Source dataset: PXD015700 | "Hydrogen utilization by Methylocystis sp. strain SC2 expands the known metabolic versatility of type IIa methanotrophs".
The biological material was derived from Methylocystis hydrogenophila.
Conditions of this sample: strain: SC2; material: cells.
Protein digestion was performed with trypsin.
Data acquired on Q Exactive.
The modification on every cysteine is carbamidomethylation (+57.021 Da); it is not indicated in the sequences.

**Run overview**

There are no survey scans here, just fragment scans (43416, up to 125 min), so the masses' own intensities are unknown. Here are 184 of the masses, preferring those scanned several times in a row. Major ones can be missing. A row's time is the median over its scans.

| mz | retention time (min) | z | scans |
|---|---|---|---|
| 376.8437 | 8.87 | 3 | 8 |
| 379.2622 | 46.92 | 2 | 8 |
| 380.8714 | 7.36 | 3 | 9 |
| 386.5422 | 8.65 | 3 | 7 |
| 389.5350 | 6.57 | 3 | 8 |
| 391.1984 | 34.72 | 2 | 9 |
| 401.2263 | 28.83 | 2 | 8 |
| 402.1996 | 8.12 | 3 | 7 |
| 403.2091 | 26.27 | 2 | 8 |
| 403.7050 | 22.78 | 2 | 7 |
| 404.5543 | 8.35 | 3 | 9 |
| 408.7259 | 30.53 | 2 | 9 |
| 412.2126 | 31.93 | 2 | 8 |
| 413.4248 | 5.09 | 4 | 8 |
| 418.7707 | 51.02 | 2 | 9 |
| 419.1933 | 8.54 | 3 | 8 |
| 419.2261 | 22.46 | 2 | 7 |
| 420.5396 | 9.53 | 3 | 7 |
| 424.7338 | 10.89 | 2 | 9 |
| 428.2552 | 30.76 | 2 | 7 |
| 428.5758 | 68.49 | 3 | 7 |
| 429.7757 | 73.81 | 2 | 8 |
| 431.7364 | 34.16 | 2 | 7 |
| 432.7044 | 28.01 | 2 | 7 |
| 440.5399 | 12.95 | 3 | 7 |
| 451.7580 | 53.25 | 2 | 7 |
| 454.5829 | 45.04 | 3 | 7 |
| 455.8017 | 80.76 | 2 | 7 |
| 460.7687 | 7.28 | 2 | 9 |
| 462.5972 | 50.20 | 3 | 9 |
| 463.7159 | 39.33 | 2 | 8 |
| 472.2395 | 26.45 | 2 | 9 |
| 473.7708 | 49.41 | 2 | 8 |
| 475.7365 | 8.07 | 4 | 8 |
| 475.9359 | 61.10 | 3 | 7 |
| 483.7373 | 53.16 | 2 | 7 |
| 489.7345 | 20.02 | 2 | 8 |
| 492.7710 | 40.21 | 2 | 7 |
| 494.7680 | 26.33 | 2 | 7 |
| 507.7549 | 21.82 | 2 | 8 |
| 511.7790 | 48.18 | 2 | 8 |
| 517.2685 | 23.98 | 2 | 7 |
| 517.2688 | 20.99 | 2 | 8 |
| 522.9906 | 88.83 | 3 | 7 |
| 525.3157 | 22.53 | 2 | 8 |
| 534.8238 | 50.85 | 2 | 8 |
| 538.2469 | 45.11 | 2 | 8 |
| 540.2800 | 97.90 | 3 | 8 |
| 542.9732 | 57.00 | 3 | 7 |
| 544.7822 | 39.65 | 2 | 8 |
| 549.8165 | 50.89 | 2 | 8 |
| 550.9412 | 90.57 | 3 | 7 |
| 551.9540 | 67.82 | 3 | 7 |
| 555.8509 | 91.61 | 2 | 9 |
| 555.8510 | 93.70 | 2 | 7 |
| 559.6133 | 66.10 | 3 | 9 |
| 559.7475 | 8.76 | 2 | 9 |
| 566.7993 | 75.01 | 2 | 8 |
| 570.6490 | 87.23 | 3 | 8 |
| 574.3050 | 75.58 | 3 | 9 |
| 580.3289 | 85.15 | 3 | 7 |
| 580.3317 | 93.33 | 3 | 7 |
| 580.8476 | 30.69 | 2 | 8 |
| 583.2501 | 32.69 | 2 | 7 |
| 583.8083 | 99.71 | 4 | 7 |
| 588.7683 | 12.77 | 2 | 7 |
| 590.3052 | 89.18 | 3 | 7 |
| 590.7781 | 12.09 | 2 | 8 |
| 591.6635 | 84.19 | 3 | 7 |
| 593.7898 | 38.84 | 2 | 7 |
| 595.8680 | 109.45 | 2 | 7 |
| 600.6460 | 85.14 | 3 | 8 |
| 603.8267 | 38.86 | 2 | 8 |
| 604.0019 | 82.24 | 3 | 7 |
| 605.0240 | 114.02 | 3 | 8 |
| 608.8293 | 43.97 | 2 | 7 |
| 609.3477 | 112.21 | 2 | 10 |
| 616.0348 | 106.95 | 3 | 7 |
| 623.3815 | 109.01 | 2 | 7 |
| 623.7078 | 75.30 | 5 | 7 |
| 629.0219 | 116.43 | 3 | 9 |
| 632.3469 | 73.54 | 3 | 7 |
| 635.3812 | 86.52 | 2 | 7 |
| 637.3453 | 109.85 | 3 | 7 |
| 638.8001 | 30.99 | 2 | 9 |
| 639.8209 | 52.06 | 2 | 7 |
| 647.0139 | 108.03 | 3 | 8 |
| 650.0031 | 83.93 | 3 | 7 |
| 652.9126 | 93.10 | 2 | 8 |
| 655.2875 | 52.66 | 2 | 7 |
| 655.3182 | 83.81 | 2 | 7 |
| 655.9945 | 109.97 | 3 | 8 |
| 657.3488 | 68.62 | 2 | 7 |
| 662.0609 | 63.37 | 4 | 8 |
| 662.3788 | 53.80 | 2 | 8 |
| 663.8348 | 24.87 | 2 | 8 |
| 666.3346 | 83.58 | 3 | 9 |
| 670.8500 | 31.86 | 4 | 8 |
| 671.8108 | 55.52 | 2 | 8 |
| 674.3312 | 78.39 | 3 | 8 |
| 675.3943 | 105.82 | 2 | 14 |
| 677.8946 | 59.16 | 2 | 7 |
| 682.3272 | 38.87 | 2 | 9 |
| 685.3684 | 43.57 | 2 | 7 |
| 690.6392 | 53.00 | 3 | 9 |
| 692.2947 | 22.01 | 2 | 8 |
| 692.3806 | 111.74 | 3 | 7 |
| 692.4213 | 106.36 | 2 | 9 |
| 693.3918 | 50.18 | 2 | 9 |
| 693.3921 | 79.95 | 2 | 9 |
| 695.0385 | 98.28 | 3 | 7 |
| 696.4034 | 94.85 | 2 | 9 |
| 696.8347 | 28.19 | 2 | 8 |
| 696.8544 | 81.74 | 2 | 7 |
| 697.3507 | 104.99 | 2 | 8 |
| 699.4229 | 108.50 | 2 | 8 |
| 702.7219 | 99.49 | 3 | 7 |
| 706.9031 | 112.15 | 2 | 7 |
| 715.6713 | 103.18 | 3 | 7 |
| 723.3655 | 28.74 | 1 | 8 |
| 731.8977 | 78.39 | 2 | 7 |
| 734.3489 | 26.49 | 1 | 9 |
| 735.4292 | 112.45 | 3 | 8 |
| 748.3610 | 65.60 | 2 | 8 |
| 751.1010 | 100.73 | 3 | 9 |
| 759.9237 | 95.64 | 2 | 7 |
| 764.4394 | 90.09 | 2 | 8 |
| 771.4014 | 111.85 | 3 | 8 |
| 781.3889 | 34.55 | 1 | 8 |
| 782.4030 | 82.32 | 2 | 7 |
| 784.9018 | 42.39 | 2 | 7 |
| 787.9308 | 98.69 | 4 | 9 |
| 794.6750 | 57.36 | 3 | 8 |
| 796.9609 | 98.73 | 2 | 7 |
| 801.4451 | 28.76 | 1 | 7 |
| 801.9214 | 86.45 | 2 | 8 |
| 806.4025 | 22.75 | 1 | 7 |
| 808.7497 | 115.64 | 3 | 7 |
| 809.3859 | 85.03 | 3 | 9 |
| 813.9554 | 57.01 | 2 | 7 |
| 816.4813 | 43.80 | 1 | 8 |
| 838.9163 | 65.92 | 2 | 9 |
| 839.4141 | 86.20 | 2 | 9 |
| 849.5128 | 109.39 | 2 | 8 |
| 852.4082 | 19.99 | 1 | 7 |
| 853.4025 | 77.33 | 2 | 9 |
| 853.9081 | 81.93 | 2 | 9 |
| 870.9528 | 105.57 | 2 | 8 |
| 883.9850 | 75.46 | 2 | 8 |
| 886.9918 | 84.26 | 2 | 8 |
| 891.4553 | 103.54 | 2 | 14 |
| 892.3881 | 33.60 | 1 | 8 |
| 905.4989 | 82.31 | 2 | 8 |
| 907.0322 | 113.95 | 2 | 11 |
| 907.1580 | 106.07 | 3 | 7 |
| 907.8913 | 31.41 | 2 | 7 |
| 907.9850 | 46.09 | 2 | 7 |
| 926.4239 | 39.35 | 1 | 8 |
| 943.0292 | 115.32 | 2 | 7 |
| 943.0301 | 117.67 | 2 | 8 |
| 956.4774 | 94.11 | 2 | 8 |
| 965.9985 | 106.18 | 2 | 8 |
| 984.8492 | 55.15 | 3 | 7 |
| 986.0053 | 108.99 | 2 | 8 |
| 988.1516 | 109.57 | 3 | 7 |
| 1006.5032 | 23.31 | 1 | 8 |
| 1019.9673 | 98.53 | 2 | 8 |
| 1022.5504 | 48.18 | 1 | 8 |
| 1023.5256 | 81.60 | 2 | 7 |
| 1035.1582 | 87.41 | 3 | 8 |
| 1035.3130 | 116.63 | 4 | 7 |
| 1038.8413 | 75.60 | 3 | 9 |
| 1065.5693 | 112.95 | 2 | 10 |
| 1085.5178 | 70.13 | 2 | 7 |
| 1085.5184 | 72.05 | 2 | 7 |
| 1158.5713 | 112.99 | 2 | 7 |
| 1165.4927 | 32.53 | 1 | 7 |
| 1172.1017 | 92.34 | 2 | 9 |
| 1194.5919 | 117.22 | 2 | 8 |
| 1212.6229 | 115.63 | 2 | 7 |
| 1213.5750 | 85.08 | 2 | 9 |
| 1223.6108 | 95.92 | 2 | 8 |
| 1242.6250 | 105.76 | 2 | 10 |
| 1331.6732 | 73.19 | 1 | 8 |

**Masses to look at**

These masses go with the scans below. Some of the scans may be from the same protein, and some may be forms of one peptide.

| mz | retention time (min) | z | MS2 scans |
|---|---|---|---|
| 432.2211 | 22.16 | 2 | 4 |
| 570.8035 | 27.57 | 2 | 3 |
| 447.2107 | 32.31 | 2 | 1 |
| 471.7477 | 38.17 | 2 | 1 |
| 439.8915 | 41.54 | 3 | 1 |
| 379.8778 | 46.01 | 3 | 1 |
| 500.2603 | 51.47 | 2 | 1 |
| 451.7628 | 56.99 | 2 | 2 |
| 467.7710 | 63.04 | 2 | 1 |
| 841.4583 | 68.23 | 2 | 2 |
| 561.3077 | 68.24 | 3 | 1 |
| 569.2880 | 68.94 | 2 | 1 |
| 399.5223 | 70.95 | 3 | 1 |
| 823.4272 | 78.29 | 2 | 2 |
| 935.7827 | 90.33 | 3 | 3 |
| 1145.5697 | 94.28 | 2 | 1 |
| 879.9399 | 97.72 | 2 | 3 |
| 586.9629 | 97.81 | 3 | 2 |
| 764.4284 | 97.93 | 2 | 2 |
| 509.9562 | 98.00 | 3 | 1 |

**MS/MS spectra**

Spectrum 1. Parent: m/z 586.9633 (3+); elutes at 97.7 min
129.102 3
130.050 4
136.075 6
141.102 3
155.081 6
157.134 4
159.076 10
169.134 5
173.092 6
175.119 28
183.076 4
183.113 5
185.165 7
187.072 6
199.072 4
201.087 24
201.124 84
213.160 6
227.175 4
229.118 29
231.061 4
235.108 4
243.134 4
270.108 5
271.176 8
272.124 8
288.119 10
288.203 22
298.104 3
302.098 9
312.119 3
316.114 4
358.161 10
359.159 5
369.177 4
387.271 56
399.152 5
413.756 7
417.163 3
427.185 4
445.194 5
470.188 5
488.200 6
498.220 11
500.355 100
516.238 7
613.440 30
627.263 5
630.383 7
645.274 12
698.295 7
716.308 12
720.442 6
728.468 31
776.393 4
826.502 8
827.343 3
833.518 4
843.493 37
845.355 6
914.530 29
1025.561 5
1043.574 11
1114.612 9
Peptide call: none found

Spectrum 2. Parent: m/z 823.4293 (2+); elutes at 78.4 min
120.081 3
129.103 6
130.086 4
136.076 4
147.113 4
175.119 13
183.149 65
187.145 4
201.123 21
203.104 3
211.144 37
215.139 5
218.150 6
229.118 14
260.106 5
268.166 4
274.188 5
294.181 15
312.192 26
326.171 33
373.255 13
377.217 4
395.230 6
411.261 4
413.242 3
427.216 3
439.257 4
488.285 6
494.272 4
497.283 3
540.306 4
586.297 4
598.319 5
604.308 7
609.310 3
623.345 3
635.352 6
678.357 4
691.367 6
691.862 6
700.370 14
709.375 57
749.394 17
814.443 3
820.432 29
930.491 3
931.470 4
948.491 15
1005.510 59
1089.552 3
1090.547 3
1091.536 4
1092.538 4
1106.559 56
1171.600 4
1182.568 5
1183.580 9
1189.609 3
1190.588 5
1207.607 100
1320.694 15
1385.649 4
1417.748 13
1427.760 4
Peptide call: DLPITTGQANFDVVR - 0.99
Ion assignments:
* 1207.607 = y11
* 183.149 = int LP-CO
* 1005.510 = y9
* 709.375 = y13(2+)
* 1106.559 = y10
* 211.144 = int LP
* 326.171 = b3
* 820.432 = y7
* 312.192 = int PIT
* 201.123 = a2
* 749.394 = y6
* 294.181 = int PIT-H2O
* 948.491 = y8
* 1320.694 = y12
* 700.370 = y13-H2O(2+)
* 229.118 = b2
* 373.255 = y3
* 175.119 = y1
* 1417.748 = y13
* 604.308 = y11(2+)
* 635.352 = y5
* 488.285 = y4
* 274.188 = y2
* 1190.588 = y11-NH3
* 598.319 = int PITTGQ
* 215.139 = int IT
* 439.257 = b4
* 187.145 = int IT-CO
* 931.470 = y8-NH3
* 540.306 = b5
* 411.261 = a4
* 120.081 = Imm-F
* 413.242 = int PITT
* 203.104 = int TT
* 623.345 = b6-H2O

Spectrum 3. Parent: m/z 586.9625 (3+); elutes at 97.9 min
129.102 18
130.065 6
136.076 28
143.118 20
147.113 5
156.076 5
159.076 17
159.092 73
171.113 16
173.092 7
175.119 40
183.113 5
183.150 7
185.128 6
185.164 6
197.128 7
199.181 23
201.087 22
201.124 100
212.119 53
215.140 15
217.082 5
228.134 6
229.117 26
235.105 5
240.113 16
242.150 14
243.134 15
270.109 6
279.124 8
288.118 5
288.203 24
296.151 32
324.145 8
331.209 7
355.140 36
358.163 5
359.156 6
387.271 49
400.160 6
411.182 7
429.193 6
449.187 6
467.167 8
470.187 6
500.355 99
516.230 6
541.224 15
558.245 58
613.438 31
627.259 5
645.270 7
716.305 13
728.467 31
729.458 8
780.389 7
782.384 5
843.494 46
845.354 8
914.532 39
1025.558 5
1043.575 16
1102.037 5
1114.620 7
Peptide call: unassigned

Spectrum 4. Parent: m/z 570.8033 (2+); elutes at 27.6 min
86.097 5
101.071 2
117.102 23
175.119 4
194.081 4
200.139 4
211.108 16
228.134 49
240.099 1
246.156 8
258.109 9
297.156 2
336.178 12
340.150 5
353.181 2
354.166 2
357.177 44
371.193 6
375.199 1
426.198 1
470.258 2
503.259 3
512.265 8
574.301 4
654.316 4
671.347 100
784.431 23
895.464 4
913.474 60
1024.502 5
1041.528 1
Peptide call: VQELPAQEAR - 0.99
Ion assignments:
* 671.347 = y6
* 913.474 = y8
* 228.134 = b2
* 357.177 = b3
* 784.431 = y7
* 211.108 = b2-NH3
* 336.178 = y6(2+)
* 258.109 = int QE
* 512.265 = y9-H2O(2+)
* 246.156 = y2
* 371.193 = int QEL
* 340.150 = b3-NH3
* 1024.502 = y9-NH3
* 86.097 = Imm-L/I
* 200.139 = a2
* 175.119 = y1
* 654.316 = y6-NH3
* 503.259 = y4
* 470.258 = b4
* 297.156 = int PAQ
* 353.181 = int QEL-H2O
* 101.071 = Imm-Q
* 375.199 = y3
* 240.099 = int QE-H2O
* 1041.528 = y9
* 426.198 = int PAQE

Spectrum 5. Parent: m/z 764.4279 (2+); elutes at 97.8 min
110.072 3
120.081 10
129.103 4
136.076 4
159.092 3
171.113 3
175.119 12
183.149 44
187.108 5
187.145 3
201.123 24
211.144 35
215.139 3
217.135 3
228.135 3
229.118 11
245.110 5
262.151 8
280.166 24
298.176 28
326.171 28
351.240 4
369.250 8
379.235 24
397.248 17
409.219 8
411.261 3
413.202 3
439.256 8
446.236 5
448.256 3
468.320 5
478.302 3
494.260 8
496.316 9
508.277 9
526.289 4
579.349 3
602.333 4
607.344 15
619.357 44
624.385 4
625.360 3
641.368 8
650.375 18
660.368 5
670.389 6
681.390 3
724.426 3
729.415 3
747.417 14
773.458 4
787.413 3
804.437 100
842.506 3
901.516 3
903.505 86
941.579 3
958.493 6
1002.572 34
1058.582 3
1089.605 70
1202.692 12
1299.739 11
Peptide call: DLPLSVVGQPIFSR - 0.99
Ion assignments:
* 804.437 = y7
* 903.505 = y8
* 1089.605 = y10
* 183.149 = int LP-CO
* 619.357 = y5
* 211.144 = int LP
* 1002.572 = y9
* 298.176 = a3
* 326.171 = b3
* 201.123 = a2
* 650.375 = y12(2+)
* 397.248 = int PLSV
* 607.344 = b6-H2O
* 747.417 = y6
* 175.119 = y1
* 1202.692 = y11
* 229.118 = b2
* 1299.739 = y12
* 120.081 = Imm-F
* 496.316 = int PLSVV
* 508.277 = b5-H2O
* 439.256 = b4
* 641.368 = y12-H2O(2+)
* 409.219 = y3
* 262.151 = y2
* 187.108 = int SV
* 526.289 = b5
* 602.333 = y5-NH3
* 411.261 = a4
* 625.360 = b6
* 787.413 = y7-NH3
* 724.426 = b7

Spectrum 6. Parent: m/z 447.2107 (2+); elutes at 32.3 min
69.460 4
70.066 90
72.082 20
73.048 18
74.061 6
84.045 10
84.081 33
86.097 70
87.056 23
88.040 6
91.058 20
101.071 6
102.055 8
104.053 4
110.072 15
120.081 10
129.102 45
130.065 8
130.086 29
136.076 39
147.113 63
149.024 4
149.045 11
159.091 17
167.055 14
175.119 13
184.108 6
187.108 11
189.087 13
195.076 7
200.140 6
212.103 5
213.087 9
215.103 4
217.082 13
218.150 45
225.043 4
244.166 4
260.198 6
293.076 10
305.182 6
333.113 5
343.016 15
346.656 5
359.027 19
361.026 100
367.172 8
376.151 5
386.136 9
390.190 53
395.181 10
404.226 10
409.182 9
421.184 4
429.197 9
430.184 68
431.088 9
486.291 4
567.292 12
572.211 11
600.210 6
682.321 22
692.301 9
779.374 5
Peptide call: NPDYWAK - 0.99
Ion assignments:
* 70.066 = Imm-P
* 147.113 = y1
* 390.190 = y6(2+)
* 218.150 = y2
* 129.102 = y1-H2O
* 136.076 = Imm-Y
* 84.081 = Imm-K-NH3
* 130.086 = y1-NH3
* 87.056 = a1
* 682.321 = y5
* 159.091 = Imm-W
* 567.292 = y4
* 404.226 = y3
* 195.076 = b2-NH3
* 184.108 = a2
* 200.140 = y2-H2O
* 88.040 = Imm-D
* 212.103 = b2
* 779.374 = y6
* 376.151 = int PDY
* 421.184 = int YWA

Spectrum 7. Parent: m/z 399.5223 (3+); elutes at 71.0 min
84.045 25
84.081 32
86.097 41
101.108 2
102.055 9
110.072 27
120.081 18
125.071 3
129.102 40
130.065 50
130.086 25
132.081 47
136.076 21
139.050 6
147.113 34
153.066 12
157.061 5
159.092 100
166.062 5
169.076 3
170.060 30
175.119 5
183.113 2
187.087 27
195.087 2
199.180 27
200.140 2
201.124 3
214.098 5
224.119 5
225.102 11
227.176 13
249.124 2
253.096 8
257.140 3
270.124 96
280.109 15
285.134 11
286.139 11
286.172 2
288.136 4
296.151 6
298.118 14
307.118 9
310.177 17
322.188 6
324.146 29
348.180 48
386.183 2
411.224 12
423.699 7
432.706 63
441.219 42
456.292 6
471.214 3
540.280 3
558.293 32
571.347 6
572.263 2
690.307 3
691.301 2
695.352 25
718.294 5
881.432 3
Peptide call: EWWHFTYK - 0.99
Ion assignments:
* 159.092 = Imm-W
* 432.706 = y6-NH3(2+)
* 348.180 = y5(2+)
* 441.219 = y6(2+)
* 129.102 = y1-H2O
* 147.113 = y1
* 558.293 = y4
* 84.081 = Imm-K-NH3
* 324.146 = int WH
* 110.072 = Imm-H
* 695.352 = y5
* 130.086 = y1-NH3
* 84.045 = Imm-E-H2O
* 136.076 = Imm-Y
* 120.081 = Imm-F
* 310.177 = y2
* 298.118 = b2-H2O
* 411.224 = y3
* 285.134 = int HF
* 102.055 = a1
* 296.151 = int WH-CO
* 288.136 = a2
* 471.214 = int WHF
* 257.140 = int HF-CO
* 881.432 = y6
* 540.280 = y4-H2O
* 386.183 = int HFT
* 101.108 = Imm-K
* 572.263 = int WHFT
* 249.124 = int FT

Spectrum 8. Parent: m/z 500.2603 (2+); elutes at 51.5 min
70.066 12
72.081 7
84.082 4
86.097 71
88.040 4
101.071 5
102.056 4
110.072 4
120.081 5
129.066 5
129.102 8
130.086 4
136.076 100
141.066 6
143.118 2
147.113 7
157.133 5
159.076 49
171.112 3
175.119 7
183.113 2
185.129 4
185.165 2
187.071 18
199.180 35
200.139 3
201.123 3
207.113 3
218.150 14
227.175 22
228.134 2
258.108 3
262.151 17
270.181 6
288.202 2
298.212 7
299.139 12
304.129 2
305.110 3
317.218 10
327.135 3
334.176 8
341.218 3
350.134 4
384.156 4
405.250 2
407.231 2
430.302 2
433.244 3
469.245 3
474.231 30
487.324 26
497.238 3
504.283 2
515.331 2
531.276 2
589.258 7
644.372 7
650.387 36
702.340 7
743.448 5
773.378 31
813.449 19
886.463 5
Peptide call: DAYYGLVAK - 0.99
Ion assignments:
* 136.076 = Imm-Y
* 86.097 = Imm-L/I
* 159.076 = a2
* 650.387 = y6
* 487.324 = y5
* 813.449 = y7
* 187.071 = b2
* 218.150 = y2
* 299.139 = int YY-CO
* 317.218 = y3
* 334.176 = int YGL
* 129.102 = y1-H2O
* 147.113 = y1
* 72.081 = Imm-V
* 270.181 = int GLV
* 88.040 = a1
* 384.156 = int YYG
* 350.134 = b3
* 130.086 = y1-NH3
* 84.082 = Imm-K-NH3
* 171.112 = int GL
* 200.139 = y2-H2O
* 341.218 = int GLVA
* 433.244 = int YGLV
* 201.123 = y2-NH3
* 327.135 = int YY
* 497.238 = int YYGL
* 430.302 = y4
* 143.118 = int GL-CO
* 407.231 = y7(2+)
Likely interfering peptide: ILALDPDSR [z=2] - y1 175.119, b2 227.175, y2 262.151, b3 298.212, y4 474.231, y5 589.258, y6 702.340, y7 773.378, y8 886.463

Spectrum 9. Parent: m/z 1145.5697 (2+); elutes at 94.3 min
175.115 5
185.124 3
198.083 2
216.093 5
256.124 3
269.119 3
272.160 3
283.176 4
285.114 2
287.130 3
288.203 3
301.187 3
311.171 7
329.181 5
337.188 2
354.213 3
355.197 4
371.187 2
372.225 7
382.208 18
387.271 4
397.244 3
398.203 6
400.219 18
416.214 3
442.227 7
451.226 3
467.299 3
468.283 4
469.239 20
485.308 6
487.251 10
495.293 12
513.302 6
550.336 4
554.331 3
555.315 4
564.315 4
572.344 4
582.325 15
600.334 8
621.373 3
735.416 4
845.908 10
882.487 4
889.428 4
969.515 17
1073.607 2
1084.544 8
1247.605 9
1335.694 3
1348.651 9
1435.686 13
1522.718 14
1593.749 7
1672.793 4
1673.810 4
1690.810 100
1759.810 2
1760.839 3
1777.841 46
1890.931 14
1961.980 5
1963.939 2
Peptide call: GGTLALSPASSTYDSFNAYVLR - 0.99
Ion assignments:
* 1690.810 = y15
* 1777.841 = y16
* 400.219 = b5
* 382.208 = b5-H2O
* 969.515 = y8
* 582.325 = b7-H2O
* 1890.931 = y17
* 1522.718 = y13
* 1435.686 = y12
* 495.293 = b6-H2O
* 845.908 = y15(2+)
* 1348.651 = y11
* 1247.605 = y10
* 600.334 = b7
* 1084.544 = y9
* 1593.749 = y14
* 311.171 = b4-H2O
* 372.225 = a5
* 485.308 = a6
* 513.302 = b6
* 329.181 = b4
* 550.336 = y4
* 1673.810 = y15-H2O isotope
* 889.428 = y16(2+)
* 1672.793 = y15-H2O
* 572.344 = a7
* 387.271 = y3
* 735.416 = y6
* 882.487 = y7
* 288.203 = y2
* 621.373 = y5
* 272.160 = int GTL
* 301.187 = a4

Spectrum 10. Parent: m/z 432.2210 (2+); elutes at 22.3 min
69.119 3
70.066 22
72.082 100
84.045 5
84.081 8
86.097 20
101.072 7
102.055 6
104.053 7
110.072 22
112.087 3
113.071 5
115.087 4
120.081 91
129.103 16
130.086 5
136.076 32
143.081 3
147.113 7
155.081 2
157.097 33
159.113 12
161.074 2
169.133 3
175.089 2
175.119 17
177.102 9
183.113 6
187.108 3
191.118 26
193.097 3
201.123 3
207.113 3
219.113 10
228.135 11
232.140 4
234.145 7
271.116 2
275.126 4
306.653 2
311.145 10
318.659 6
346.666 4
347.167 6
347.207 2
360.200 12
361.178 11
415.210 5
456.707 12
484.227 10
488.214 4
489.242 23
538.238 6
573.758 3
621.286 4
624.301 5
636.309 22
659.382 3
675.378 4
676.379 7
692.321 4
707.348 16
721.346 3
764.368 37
Peptide call: VGAFEQGR - 0.99
Ion assignments:
* 72.082 = Imm-V
* 120.081 = Imm-F
* 764.368 = y7
* 157.097 = b2
* 191.118 = int AF-CO
* 489.242 = y4
* 636.309 = y5
* 175.119 = y1
* 129.103 = a2
* 707.348 = y6
* 360.200 = y3
* 228.135 = b3
* 219.113 = int AF
* 101.072 = Imm-Q
* 318.659 = y5(2+)
* 102.055 = Imm-E
* 84.045 = Imm-E-H2O
* 232.140 = y2
* 112.087 = Imm-R-NH3

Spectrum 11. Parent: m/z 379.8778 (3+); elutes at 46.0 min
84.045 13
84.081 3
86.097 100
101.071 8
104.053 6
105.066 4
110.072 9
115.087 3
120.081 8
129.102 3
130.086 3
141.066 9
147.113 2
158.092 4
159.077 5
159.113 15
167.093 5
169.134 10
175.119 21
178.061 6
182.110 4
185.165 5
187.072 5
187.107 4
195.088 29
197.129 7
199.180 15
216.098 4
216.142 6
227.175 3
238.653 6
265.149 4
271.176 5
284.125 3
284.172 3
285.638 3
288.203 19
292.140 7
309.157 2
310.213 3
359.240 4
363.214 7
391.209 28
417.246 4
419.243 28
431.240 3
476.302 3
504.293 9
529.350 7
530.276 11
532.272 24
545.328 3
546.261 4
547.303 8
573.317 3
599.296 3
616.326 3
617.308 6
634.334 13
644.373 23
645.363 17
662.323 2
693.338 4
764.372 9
Peptide call: GHPVISQMLR - 0.99
Ion assignments:
* 86.097 = Imm-L/I
* 195.088 = b2
* 419.243 = y3
* 391.209 = b4
* 175.119 = y1
* 288.203 = y2
* 634.334 = y5
* 84.045 = Imm-Q-NH3
* 530.276 = y4-NH3
* 169.134 = int PV-CO
* 504.293 = b5
* 110.072 = Imm-H
* 101.071 = Imm-Q
* 547.303 = y4
* 197.129 = int PV
* 292.140 = b3
* 363.214 = a4
* 617.308 = y5-NH3
* 104.053 = Imm-M
* 167.093 = a2
* 271.176 = y2-NH3
* 158.092 = y1-NH3
* 216.098 = int SQ
* 310.213 = int PVI
* 573.317 = b6-H2O
* 616.326 = y5-H2O
* 309.157 = y5-NH3(2+)

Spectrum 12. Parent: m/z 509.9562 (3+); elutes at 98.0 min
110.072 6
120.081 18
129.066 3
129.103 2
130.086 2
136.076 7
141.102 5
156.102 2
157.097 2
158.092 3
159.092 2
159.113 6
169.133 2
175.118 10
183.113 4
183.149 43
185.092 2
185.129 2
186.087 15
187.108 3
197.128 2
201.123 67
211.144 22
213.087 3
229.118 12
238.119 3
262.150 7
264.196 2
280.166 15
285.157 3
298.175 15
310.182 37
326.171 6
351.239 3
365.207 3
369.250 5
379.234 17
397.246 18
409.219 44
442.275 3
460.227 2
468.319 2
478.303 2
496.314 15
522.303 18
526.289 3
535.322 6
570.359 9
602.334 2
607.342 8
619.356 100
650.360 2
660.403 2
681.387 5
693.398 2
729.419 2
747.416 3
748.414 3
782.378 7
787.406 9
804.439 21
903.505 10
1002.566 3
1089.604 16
The same neutral mass as scan 5, at another charge and at about the same time. Recurring here: that scan's y2, y3, y5, y6, y7, y8, y9 and y10.
Peptide call: DLPLSVVGQPIFSR - 0.99
Ion assignments:
* 619.356 = y5
* 201.123 = a2
* 409.219 = y3
* 183.149 = int LP-CO
* 310.182 = y5(2+)
* 211.144 = int LP
* 804.439 = y7
* 522.303 = y4
* 397.246 = int PLSV
* 120.081 = Imm-F
* 1089.604 = y10
* 298.175 = a3
* 496.314 = int PLSVV
* 186.087 = int GQ
* 229.118 = b2
* 903.505 = y8
* 175.118 = y1
* 787.406 = y7-NH3
* 607.342 = b6-H2O
* 262.150 = y2
* 159.113 = int SV-CO
* 326.171 = b3
* 526.289 = b5
* 285.157 = int VGQ
* 187.108 = int SV
* 747.416 = y6
* 365.207 = y6-H2O(2+)
* 158.092 = y1-NH3
* 1002.566 = y9
* 602.334 = y5-NH3
* 157.097 = int VG
* 129.103 = int VG-CO

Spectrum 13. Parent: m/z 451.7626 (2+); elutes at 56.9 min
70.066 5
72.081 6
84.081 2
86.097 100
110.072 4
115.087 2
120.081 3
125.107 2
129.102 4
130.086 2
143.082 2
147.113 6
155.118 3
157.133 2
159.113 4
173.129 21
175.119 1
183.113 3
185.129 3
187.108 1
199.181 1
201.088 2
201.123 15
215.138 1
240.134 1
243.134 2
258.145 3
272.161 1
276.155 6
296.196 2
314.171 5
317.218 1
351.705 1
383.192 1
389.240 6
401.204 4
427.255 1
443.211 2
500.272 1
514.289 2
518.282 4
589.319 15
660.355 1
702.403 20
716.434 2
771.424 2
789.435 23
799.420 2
Peptide call: LSLAEIEK - 0.99
Ion assignments:
* 86.097 = Imm-L/I
* 789.435 = y7
* 173.129 = a2
* 702.403 = y6
* 201.123 = b2
* 589.319 = y5
* 389.240 = y3
* 276.155 = y2
* 147.113 = y1
* 314.171 = int LAE
* 518.282 = y4
* 401.204 = int SLAE
* 129.102 = y1-H2O
* 258.145 = y2-H2O
* 185.129 = int LA
* 183.113 = b2-H2O
* 84.081 = Imm-K-NH3
* 130.086 = y1-NH3
* 296.196 = b3-H2O
* 201.088 = int AE
* 243.134 = int EI
* 443.211 = int AEIE
* 157.133 = int LA-CO
* 771.424 = y7-H2O
* 514.289 = b5
* 427.255 = int LAEI
* 500.272 = y4-H2O
* 272.161 = int SLA
* 351.705 = y6(2+)
* 215.138 = int EI-CO

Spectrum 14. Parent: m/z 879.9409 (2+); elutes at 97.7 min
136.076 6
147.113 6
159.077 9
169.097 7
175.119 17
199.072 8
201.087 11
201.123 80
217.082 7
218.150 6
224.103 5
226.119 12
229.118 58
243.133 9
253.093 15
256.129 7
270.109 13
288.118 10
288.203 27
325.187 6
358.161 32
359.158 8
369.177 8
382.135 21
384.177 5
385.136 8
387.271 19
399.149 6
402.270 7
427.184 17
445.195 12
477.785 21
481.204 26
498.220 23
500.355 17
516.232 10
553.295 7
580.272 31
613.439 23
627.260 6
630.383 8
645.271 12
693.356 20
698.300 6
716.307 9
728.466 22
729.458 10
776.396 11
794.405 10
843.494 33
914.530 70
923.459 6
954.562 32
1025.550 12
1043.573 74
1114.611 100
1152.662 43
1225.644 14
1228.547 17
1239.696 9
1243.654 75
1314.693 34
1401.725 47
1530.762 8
Peptide call: unidentified

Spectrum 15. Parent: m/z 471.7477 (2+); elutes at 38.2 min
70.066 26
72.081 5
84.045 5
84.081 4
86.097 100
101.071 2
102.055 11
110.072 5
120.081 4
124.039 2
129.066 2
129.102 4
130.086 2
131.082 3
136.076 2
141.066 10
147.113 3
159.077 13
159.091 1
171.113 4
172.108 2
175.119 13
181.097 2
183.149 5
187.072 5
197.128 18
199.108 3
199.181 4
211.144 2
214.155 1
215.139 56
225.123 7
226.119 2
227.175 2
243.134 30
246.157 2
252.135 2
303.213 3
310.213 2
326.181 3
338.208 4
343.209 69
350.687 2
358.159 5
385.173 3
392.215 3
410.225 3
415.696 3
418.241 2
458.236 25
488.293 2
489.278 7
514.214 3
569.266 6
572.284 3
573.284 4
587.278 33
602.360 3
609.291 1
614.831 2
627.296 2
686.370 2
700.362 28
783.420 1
Peptide call: ELLEDPAR - 0.99
Ion assignments:
* 86.097 = Imm-L/I
* 343.209 = y3
* 215.139 = a2
* 587.278 = y5
* 243.134 = b2
* 700.362 = y6
* 70.066 = Imm-P
* 458.236 = y4
* 175.119 = y1
* 102.055 = a1
* 225.123 = b2-H2O
* 569.266 = y5-H2O
* 84.045 = Imm-E-H2O
* 358.159 = int LED
* 338.208 = b3-H2O
* 199.181 = int LL-CO
* 326.181 = y3-NH3
* 350.687 = y6(2+)
* 246.157 = y2
* 227.175 = int LL

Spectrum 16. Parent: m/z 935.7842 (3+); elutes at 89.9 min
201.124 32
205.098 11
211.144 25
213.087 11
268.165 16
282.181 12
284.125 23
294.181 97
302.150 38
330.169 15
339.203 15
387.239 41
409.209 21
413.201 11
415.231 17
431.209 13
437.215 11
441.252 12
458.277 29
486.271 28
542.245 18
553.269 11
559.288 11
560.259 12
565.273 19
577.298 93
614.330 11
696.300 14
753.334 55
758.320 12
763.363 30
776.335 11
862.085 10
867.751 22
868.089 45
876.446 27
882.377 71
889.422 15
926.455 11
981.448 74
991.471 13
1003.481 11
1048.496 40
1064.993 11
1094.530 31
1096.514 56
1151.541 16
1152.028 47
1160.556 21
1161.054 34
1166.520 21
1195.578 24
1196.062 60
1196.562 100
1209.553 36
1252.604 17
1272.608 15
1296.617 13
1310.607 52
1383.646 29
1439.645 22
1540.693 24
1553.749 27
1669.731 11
Peptide call: FGPLAQGEVESHGLSTFGDLGEPADFK - 0.99
Ion assignments:
* 1196.562 = y23(2+) isotope
* 294.181 = y2
* 577.298 = y5
* 1196.062 = y23(2+)
* 1096.514 = y21(2+)
* 1152.028 = y22-NH3(2+)
* 868.089 = y25(3+) isotope
* 387.239 = a4
* 1048.496 = y10
* 302.150 = b3
* 201.124 = int LS
* 763.363 = y7
* 1383.646 = y13
* 458.277 = a5
* 486.271 = b5
* 876.446 = y8
* 1553.749 = y15
* 211.144 = int PL
* 284.125 = int GEP
* 867.751 = y25(3+)
* 409.209 = y3
* 1252.604 = b12
* 415.231 = b4
* 268.165 = int GPL
* 1151.541 = y22-H2O(2+)
* 339.203 = int GPLA
* 889.422 = y17(2+)
* 991.471 = y9
* 1296.617 = y12
* 282.181 = int PLA
* 1003.481 = y19(2+)
* 614.330 = b6
* 205.098 = b2
* 559.288 = y5-H2O

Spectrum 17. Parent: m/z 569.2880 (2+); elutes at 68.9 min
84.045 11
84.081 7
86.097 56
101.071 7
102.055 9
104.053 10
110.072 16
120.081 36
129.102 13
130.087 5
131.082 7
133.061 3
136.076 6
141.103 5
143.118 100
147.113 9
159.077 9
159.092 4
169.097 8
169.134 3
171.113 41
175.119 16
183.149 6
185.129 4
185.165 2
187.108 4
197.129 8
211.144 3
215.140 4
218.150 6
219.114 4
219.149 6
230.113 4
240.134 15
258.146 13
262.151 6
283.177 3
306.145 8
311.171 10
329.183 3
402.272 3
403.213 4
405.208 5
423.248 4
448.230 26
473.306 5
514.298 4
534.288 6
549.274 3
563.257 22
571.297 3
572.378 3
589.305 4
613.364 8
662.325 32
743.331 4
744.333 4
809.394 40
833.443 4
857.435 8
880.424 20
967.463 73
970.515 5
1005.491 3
Peptide call: AVSAFVDWSR - 0.99
Ion assignments:
* 143.118 = a2
* 967.463 = y8
* 171.113 = b2
* 809.394 = y6
* 120.081 = Imm-F
* 662.325 = y5
* 448.230 = y3
* 563.257 = y4
* 880.424 = y7
* 175.119 = y1
* 240.134 = b3-H2O
* 258.146 = b3
* 311.171 = b4-H2O
* 159.077 = int SA
* 169.097 = int VS-H2O
* 306.145 = int SAF
* 131.082 = int SA-CO
* 262.151 = y2
* 159.092 = Imm-W
* 187.108 = int VS
* 219.114 = int AF
* 329.183 = b4

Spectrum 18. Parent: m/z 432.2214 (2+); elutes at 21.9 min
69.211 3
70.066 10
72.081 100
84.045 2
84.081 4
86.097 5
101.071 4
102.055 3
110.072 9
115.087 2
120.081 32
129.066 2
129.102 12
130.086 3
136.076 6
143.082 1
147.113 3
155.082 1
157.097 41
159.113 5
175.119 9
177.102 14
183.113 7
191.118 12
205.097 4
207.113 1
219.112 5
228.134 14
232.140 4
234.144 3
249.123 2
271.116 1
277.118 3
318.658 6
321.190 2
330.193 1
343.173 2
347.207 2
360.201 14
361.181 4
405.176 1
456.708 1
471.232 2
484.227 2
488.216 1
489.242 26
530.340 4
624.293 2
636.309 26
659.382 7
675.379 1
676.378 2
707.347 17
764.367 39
Same precursor as scan 10 and at about the same time. The peaks in common include scan 10's y1, y2, y3, y4, y5, y5(2+), y6 and y7.
Peptide call: VGAFEQGR - 0.99
Ion assignments:
* 72.081 = Imm-V
* 157.097 = b2
* 764.367 = y7
* 120.081 = Imm-F
* 489.242 = y4
* 636.309 = y5
* 707.347 = y6
* 228.134 = b3
* 360.201 = y3
* 191.118 = int AF-CO
* 129.102 = a2
* 175.119 = y1
* 318.658 = y5(2+)
* 219.112 = int AF
* 232.140 = y2
* 101.071 = Imm-Q
* 102.055 = Imm-E
* 277.118 = int FE
* 343.173 = y3-NH3
* 471.232 = y4-H2O
* 249.123 = int FE-CO
* 129.066 = int GA
* 84.045 = Imm-E-H2O
* 405.176 = int FEQ

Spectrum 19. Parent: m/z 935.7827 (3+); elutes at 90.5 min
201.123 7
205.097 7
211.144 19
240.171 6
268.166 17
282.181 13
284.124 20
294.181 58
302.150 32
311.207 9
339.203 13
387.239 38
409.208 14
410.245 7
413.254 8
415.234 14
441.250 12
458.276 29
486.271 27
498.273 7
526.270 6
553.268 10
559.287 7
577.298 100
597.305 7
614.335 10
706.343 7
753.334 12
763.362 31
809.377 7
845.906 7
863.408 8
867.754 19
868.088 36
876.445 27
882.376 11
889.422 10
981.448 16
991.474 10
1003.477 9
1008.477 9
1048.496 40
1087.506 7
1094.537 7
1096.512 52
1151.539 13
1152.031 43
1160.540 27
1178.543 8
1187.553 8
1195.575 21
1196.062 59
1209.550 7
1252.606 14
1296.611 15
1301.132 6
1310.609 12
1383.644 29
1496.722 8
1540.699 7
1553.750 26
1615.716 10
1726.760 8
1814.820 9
The same precursor as scan 16. Shared peaks include scan 16's y12, y13, y15, y17(2+), y19(2+), y21(2+), y23(2+) and y25(3+).
Peptide call: FGPLAQGEVESHGLSTFGDLGEPADFK - 0.99
Ion assignments:
* 577.298 = y5
* 1196.062 = y23(2+)
* 294.181 = y2
* 1096.512 = y21(2+)
* 1152.031 = y22-NH3(2+)
* 1048.496 = y10
* 387.239 = a4
* 868.088 = y25(3+) isotope
* 302.150 = b3
* 763.362 = y7
* 1383.644 = y13
* 458.276 = a5
* 486.271 = b5
* 876.445 = y8
* 1160.540 = y22(2+)
* 1553.750 = y15
* 1195.575 = y11
* 284.124 = int GEP
* 211.144 = int PL
* 867.754 = y25(3+)
* 268.166 = int GPL
* 1296.611 = y12
* 409.208 = y3
* 415.234 = b4
* 1252.606 = b12
* 339.203 = int GPLA
* 282.181 = int PLA
* 1151.539 = y22-H2O(2+)
* 889.422 = y17(2+)
* 614.335 = b6
* 991.474 = y9
* 1003.477 = y19(2+)
* 1187.553 = y23-NH3(2+)
* 1178.543 = y11-NH3
* 1496.722 = y14
* 559.287 = y5-H2O
* 845.906 = y16(2+)
* 205.097 = b2
* 706.343 = y6
* 1087.506 = y21-H2O(2+)
* 201.123 = int LS
* 597.305 = b6-NH3
* 1301.132 = y25(2+)

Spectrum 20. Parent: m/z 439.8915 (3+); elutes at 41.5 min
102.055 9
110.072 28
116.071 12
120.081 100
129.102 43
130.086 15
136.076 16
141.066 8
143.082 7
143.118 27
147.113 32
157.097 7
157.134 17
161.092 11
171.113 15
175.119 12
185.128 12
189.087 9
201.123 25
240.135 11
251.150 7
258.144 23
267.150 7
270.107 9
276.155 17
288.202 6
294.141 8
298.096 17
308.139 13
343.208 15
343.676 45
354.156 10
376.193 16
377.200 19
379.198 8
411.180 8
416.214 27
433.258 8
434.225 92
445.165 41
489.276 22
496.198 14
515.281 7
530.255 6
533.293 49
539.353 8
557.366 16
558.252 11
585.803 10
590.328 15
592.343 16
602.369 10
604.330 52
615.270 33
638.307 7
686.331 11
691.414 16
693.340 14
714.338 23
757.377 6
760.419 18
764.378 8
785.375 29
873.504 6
Peptide call: FCHIGVAVGTEK - 0.99
Ion assignments:
* 120.081 = Imm-F
* 434.225 = y4
* 604.330 = y6
* 533.293 = y5
* 129.102 = y1-H2O
* 445.165 = b3
* 615.270 = b5
* 147.113 = y1
* 785.375 = b7
* 110.072 = Imm-H
* 143.118 = int IG-CO
* 416.214 = y4-H2O
* 714.338 = b6
* 258.144 = y2-H2O
* 377.200 = y3
* 760.419 = y8
* 298.096 = int CH
* 276.155 = y2
* 130.086 = y1-NH3
* 171.113 = int IG
* 308.139 = b5(2+)
* 558.252 = b4
* 585.803 = y11(2+)
* 102.055 = Imm-E
* 411.180 = int CHI
* 515.281 = y5-H2O
* 157.097 = int GV
* 251.150 = int HI
* 267.150 = y5(2+)
* 757.377 = a7
* 530.255 = a4
* 873.504 = y9

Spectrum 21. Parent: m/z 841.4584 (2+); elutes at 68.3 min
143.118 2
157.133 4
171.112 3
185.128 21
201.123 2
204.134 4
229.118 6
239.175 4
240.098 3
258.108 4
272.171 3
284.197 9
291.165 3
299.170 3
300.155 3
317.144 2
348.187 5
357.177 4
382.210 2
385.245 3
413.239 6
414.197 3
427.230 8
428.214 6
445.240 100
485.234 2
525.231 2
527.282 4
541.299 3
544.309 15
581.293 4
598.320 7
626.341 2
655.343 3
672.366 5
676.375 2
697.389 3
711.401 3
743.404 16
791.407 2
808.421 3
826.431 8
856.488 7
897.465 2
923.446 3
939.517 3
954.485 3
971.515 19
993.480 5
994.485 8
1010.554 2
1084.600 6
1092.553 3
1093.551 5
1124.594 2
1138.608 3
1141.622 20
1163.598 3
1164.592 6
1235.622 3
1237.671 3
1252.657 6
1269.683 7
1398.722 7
Peptide call: IAVEQGIDIAQVPGSGK - 0.99
Ion assignments:
* 445.240 = y5
* 185.128 = b2
* 1141.622 = y12
* 971.515 = y10
* 743.404 = y8
* 544.309 = y6
* 284.197 = b3
* 826.431 = b8
* 427.230 = y5-H2O
* 598.320 = b6
* 1398.722 = y14
* 856.488 = y9
* 1269.683 = y13
* 428.214 = y5-NH3
* 229.118 = int VE
* 1252.657 = y13-NH3
* 413.239 = b4
* 1084.600 = y11
* 672.366 = y7
* 348.187 = y4
* 258.108 = int EQ
* 157.133 = a2
* 527.282 = y6-NH3
* 357.177 = int VEQ
* 204.134 = y2
* 581.293 = b6-NH3
* 300.155 = int AVE
* 541.299 = b5
* 414.197 = int VEQG
* 711.401 = b7
* 954.485 = y10-NH3
* 385.245 = a4
* 1237.671 = b12
* 291.165 = y3
* 240.098 = int EQ-H2O
* 939.517 = b9
* 171.112 = int AV
* 1138.608 = b11
* 655.343 = y7-NH3
* 299.170 = int QGI
* 808.421 = b8-H2O
* 1124.594 = y12-NH3
* 626.341 = y13-H2O(2+)
* 143.118 = int AV-CO
* 1010.554 = b10
* 382.210 = int QVPG
* 201.123 = int VE-CO

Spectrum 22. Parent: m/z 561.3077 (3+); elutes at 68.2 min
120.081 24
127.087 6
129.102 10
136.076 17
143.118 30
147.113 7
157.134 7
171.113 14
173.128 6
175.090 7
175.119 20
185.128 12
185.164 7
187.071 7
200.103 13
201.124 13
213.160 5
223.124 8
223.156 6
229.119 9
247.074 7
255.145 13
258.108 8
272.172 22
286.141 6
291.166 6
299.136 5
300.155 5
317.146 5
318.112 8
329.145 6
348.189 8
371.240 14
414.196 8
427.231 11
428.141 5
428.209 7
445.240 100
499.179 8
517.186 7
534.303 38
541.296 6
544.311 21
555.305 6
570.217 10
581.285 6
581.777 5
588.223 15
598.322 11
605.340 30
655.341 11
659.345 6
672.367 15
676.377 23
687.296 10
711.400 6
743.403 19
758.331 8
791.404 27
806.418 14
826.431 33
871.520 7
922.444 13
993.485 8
Same neutral mass as scan 21, at another charge and at about the same time. Recurring here: scan 21's b7, b8, y3, y4, y5, y6, y7 and y8.
Peptide call: IAVEQGIDIAQVPGSGK - 0.99
Ion assignments:
* 445.240 = y5
* 826.431 = b8
* 544.311 = y6
* 743.403 = y8
* 672.367 = y7
* 185.128 = b2
* 655.341 = y7-NH3
* 427.231 = y5-H2O
* 598.322 = b6
* 129.102 = y1-H2O
* 414.196 = int VEQG
* 223.124 = y5(2+)
* 348.189 = y4
* 428.209 = y5-NH3
* 147.113 = y1
* 157.134 = a2
* 286.141 = int GID
* 541.296 = b5
* 291.166 = y3
* 711.400 = b7
* 555.305 = precursor-H2O(3+)
* 300.155 = int AVE
* 299.136 = int PGSG

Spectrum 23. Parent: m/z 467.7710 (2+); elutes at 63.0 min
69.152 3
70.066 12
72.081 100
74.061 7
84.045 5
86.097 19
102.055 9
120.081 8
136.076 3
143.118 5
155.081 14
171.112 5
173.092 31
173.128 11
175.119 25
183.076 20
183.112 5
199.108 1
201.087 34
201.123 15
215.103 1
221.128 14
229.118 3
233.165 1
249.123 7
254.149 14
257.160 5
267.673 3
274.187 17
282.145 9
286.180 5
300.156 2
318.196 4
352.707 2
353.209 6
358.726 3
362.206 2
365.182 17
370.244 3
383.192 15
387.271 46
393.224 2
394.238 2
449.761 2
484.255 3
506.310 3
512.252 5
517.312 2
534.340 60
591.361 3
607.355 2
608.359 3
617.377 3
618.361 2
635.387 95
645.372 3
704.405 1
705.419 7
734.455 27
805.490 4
Peptide call: EAVTFLVR - 0.99
Ion assignments:
* 72.081 = Imm-V
* 635.387 = y5
* 534.340 = y4
* 387.271 = y3
* 201.087 = b2
* 173.092 = a2
* 734.455 = y6
* 175.119 = y1
* 183.076 = b2-H2O
* 86.097 = Imm-L/I
* 274.187 = y2
* 201.123 = int VT
* 383.192 = b4-H2O
* 221.128 = int TF-CO
* 173.128 = int VT-CO
* 102.055 = a1
* 282.145 = b3-H2O
* 120.081 = Imm-F
* 249.123 = int TF
* 74.061 = Imm-T
* 183.112 = int VT-H2O
* 257.160 = y2-NH3
* 143.118 = int AV-CO
* 171.112 = int AV
* 84.045 = Imm-E-H2O
* 318.196 = y5(2+)
* 805.490 = y7
* 370.244 = y3-NH3
* 358.726 = y6-H2O(2+)
* 267.673 = y4(2+)
* 617.377 = y5-H2O
* 618.361 = y5-NH3
* 362.206 = int TFL
* 300.156 = b3
* 517.312 = y4-NH3
Likely interfering peptide: IDPTLAFR [z=2] - b2 229.118, y3 393.224, y4 506.310, y5 607.355, y6 704.405

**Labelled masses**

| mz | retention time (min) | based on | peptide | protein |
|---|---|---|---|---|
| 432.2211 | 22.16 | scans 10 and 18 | VGAFEQGR | ABC transporter substrate-binding protein (A0ABX6EGD5) |
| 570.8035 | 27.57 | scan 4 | VQELPAQEAR | odhB |
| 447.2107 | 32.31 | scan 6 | NPDYWAK | ABC transporter substrate-binding protein (A0ABX6EGD5) |
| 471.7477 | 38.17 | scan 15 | ELLEDPAR | odhB |
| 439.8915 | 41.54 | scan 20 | FCHIGVAVGTEK | a variant or close relative of odhB |
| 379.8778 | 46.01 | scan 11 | GHPVISQMLR | ABC transporter substrate-binding protein (A0ABX6EGD5) |
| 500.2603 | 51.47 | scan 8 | DAYYGLVAK | ABC transporter substrate-binding protein (A0ABX6EGD5) |
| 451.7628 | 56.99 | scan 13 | LSLAEIEK | odhB |
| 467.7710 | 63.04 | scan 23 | EAVTFLVR | odhB |
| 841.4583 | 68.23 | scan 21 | IAVEQGIDIAQVPGSGK | odhB |
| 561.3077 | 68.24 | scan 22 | IAVEQGIDIAQVPGSGK | odhB |
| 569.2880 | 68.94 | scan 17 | AVSAFVDWSR | ddpX |
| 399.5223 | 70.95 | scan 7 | EWWHFTYK | ddpX |
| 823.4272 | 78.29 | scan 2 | DLPITTGQANFDVVR | ABC transporter substrate-binding protein (A0ABX6EGD5) |
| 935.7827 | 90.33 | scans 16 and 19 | FGPLAQGEVESHGLSTFGDLGEPADFK | ABC transporter substrate-binding protein (A0ABX6EGD5) |
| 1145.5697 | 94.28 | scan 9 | GGTLALSPASSTYDSFNAYVLR | ABC transporter substrate-binding protein (A0ABX6EGD5) |
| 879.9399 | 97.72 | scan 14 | unlabelled | - |
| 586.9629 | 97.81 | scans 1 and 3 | unlabelled | - |
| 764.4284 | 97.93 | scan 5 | DLPLSVVGQPIFSR | ABC transporter substrate-binding protein (A0ABX6EGD5) |
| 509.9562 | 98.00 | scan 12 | DLPLSVVGQPIFSR | ABC transporter substrate-binding protein (A0ABX6EGD5) |

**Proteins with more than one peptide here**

- Scans 2, 5, 6, 8, 9, 10, 11, 12, 16, 18 and 19: 8 peptides of ABC transporter substrate-binding protein (F7D13_02645, A0ABX6EGD5, Methylocystis rosea). These scans cover residues 46-72, 84-105, 128-136, 179-188, 212-225, 249-256 and 263-284 of its 636 residues.
- Scans 4, 13, 15, 20, 21, 22 and 23: 6 peptides of Dihydrolipoyllysine-residue succinyltransferase component of 2-oxoglutarate dehydrogenase complex (odhB, A0ABX6EHD8, Methylocystis rosea) or of its close relatives.
- Scans 7 and 17: 2 peptides of D-alanyl-D-alanine dipeptidase (ddpX, A0ABX6EN75, Methylocystis rosea). These scans cover residues 96-105 and 194-201 of its 214 residues.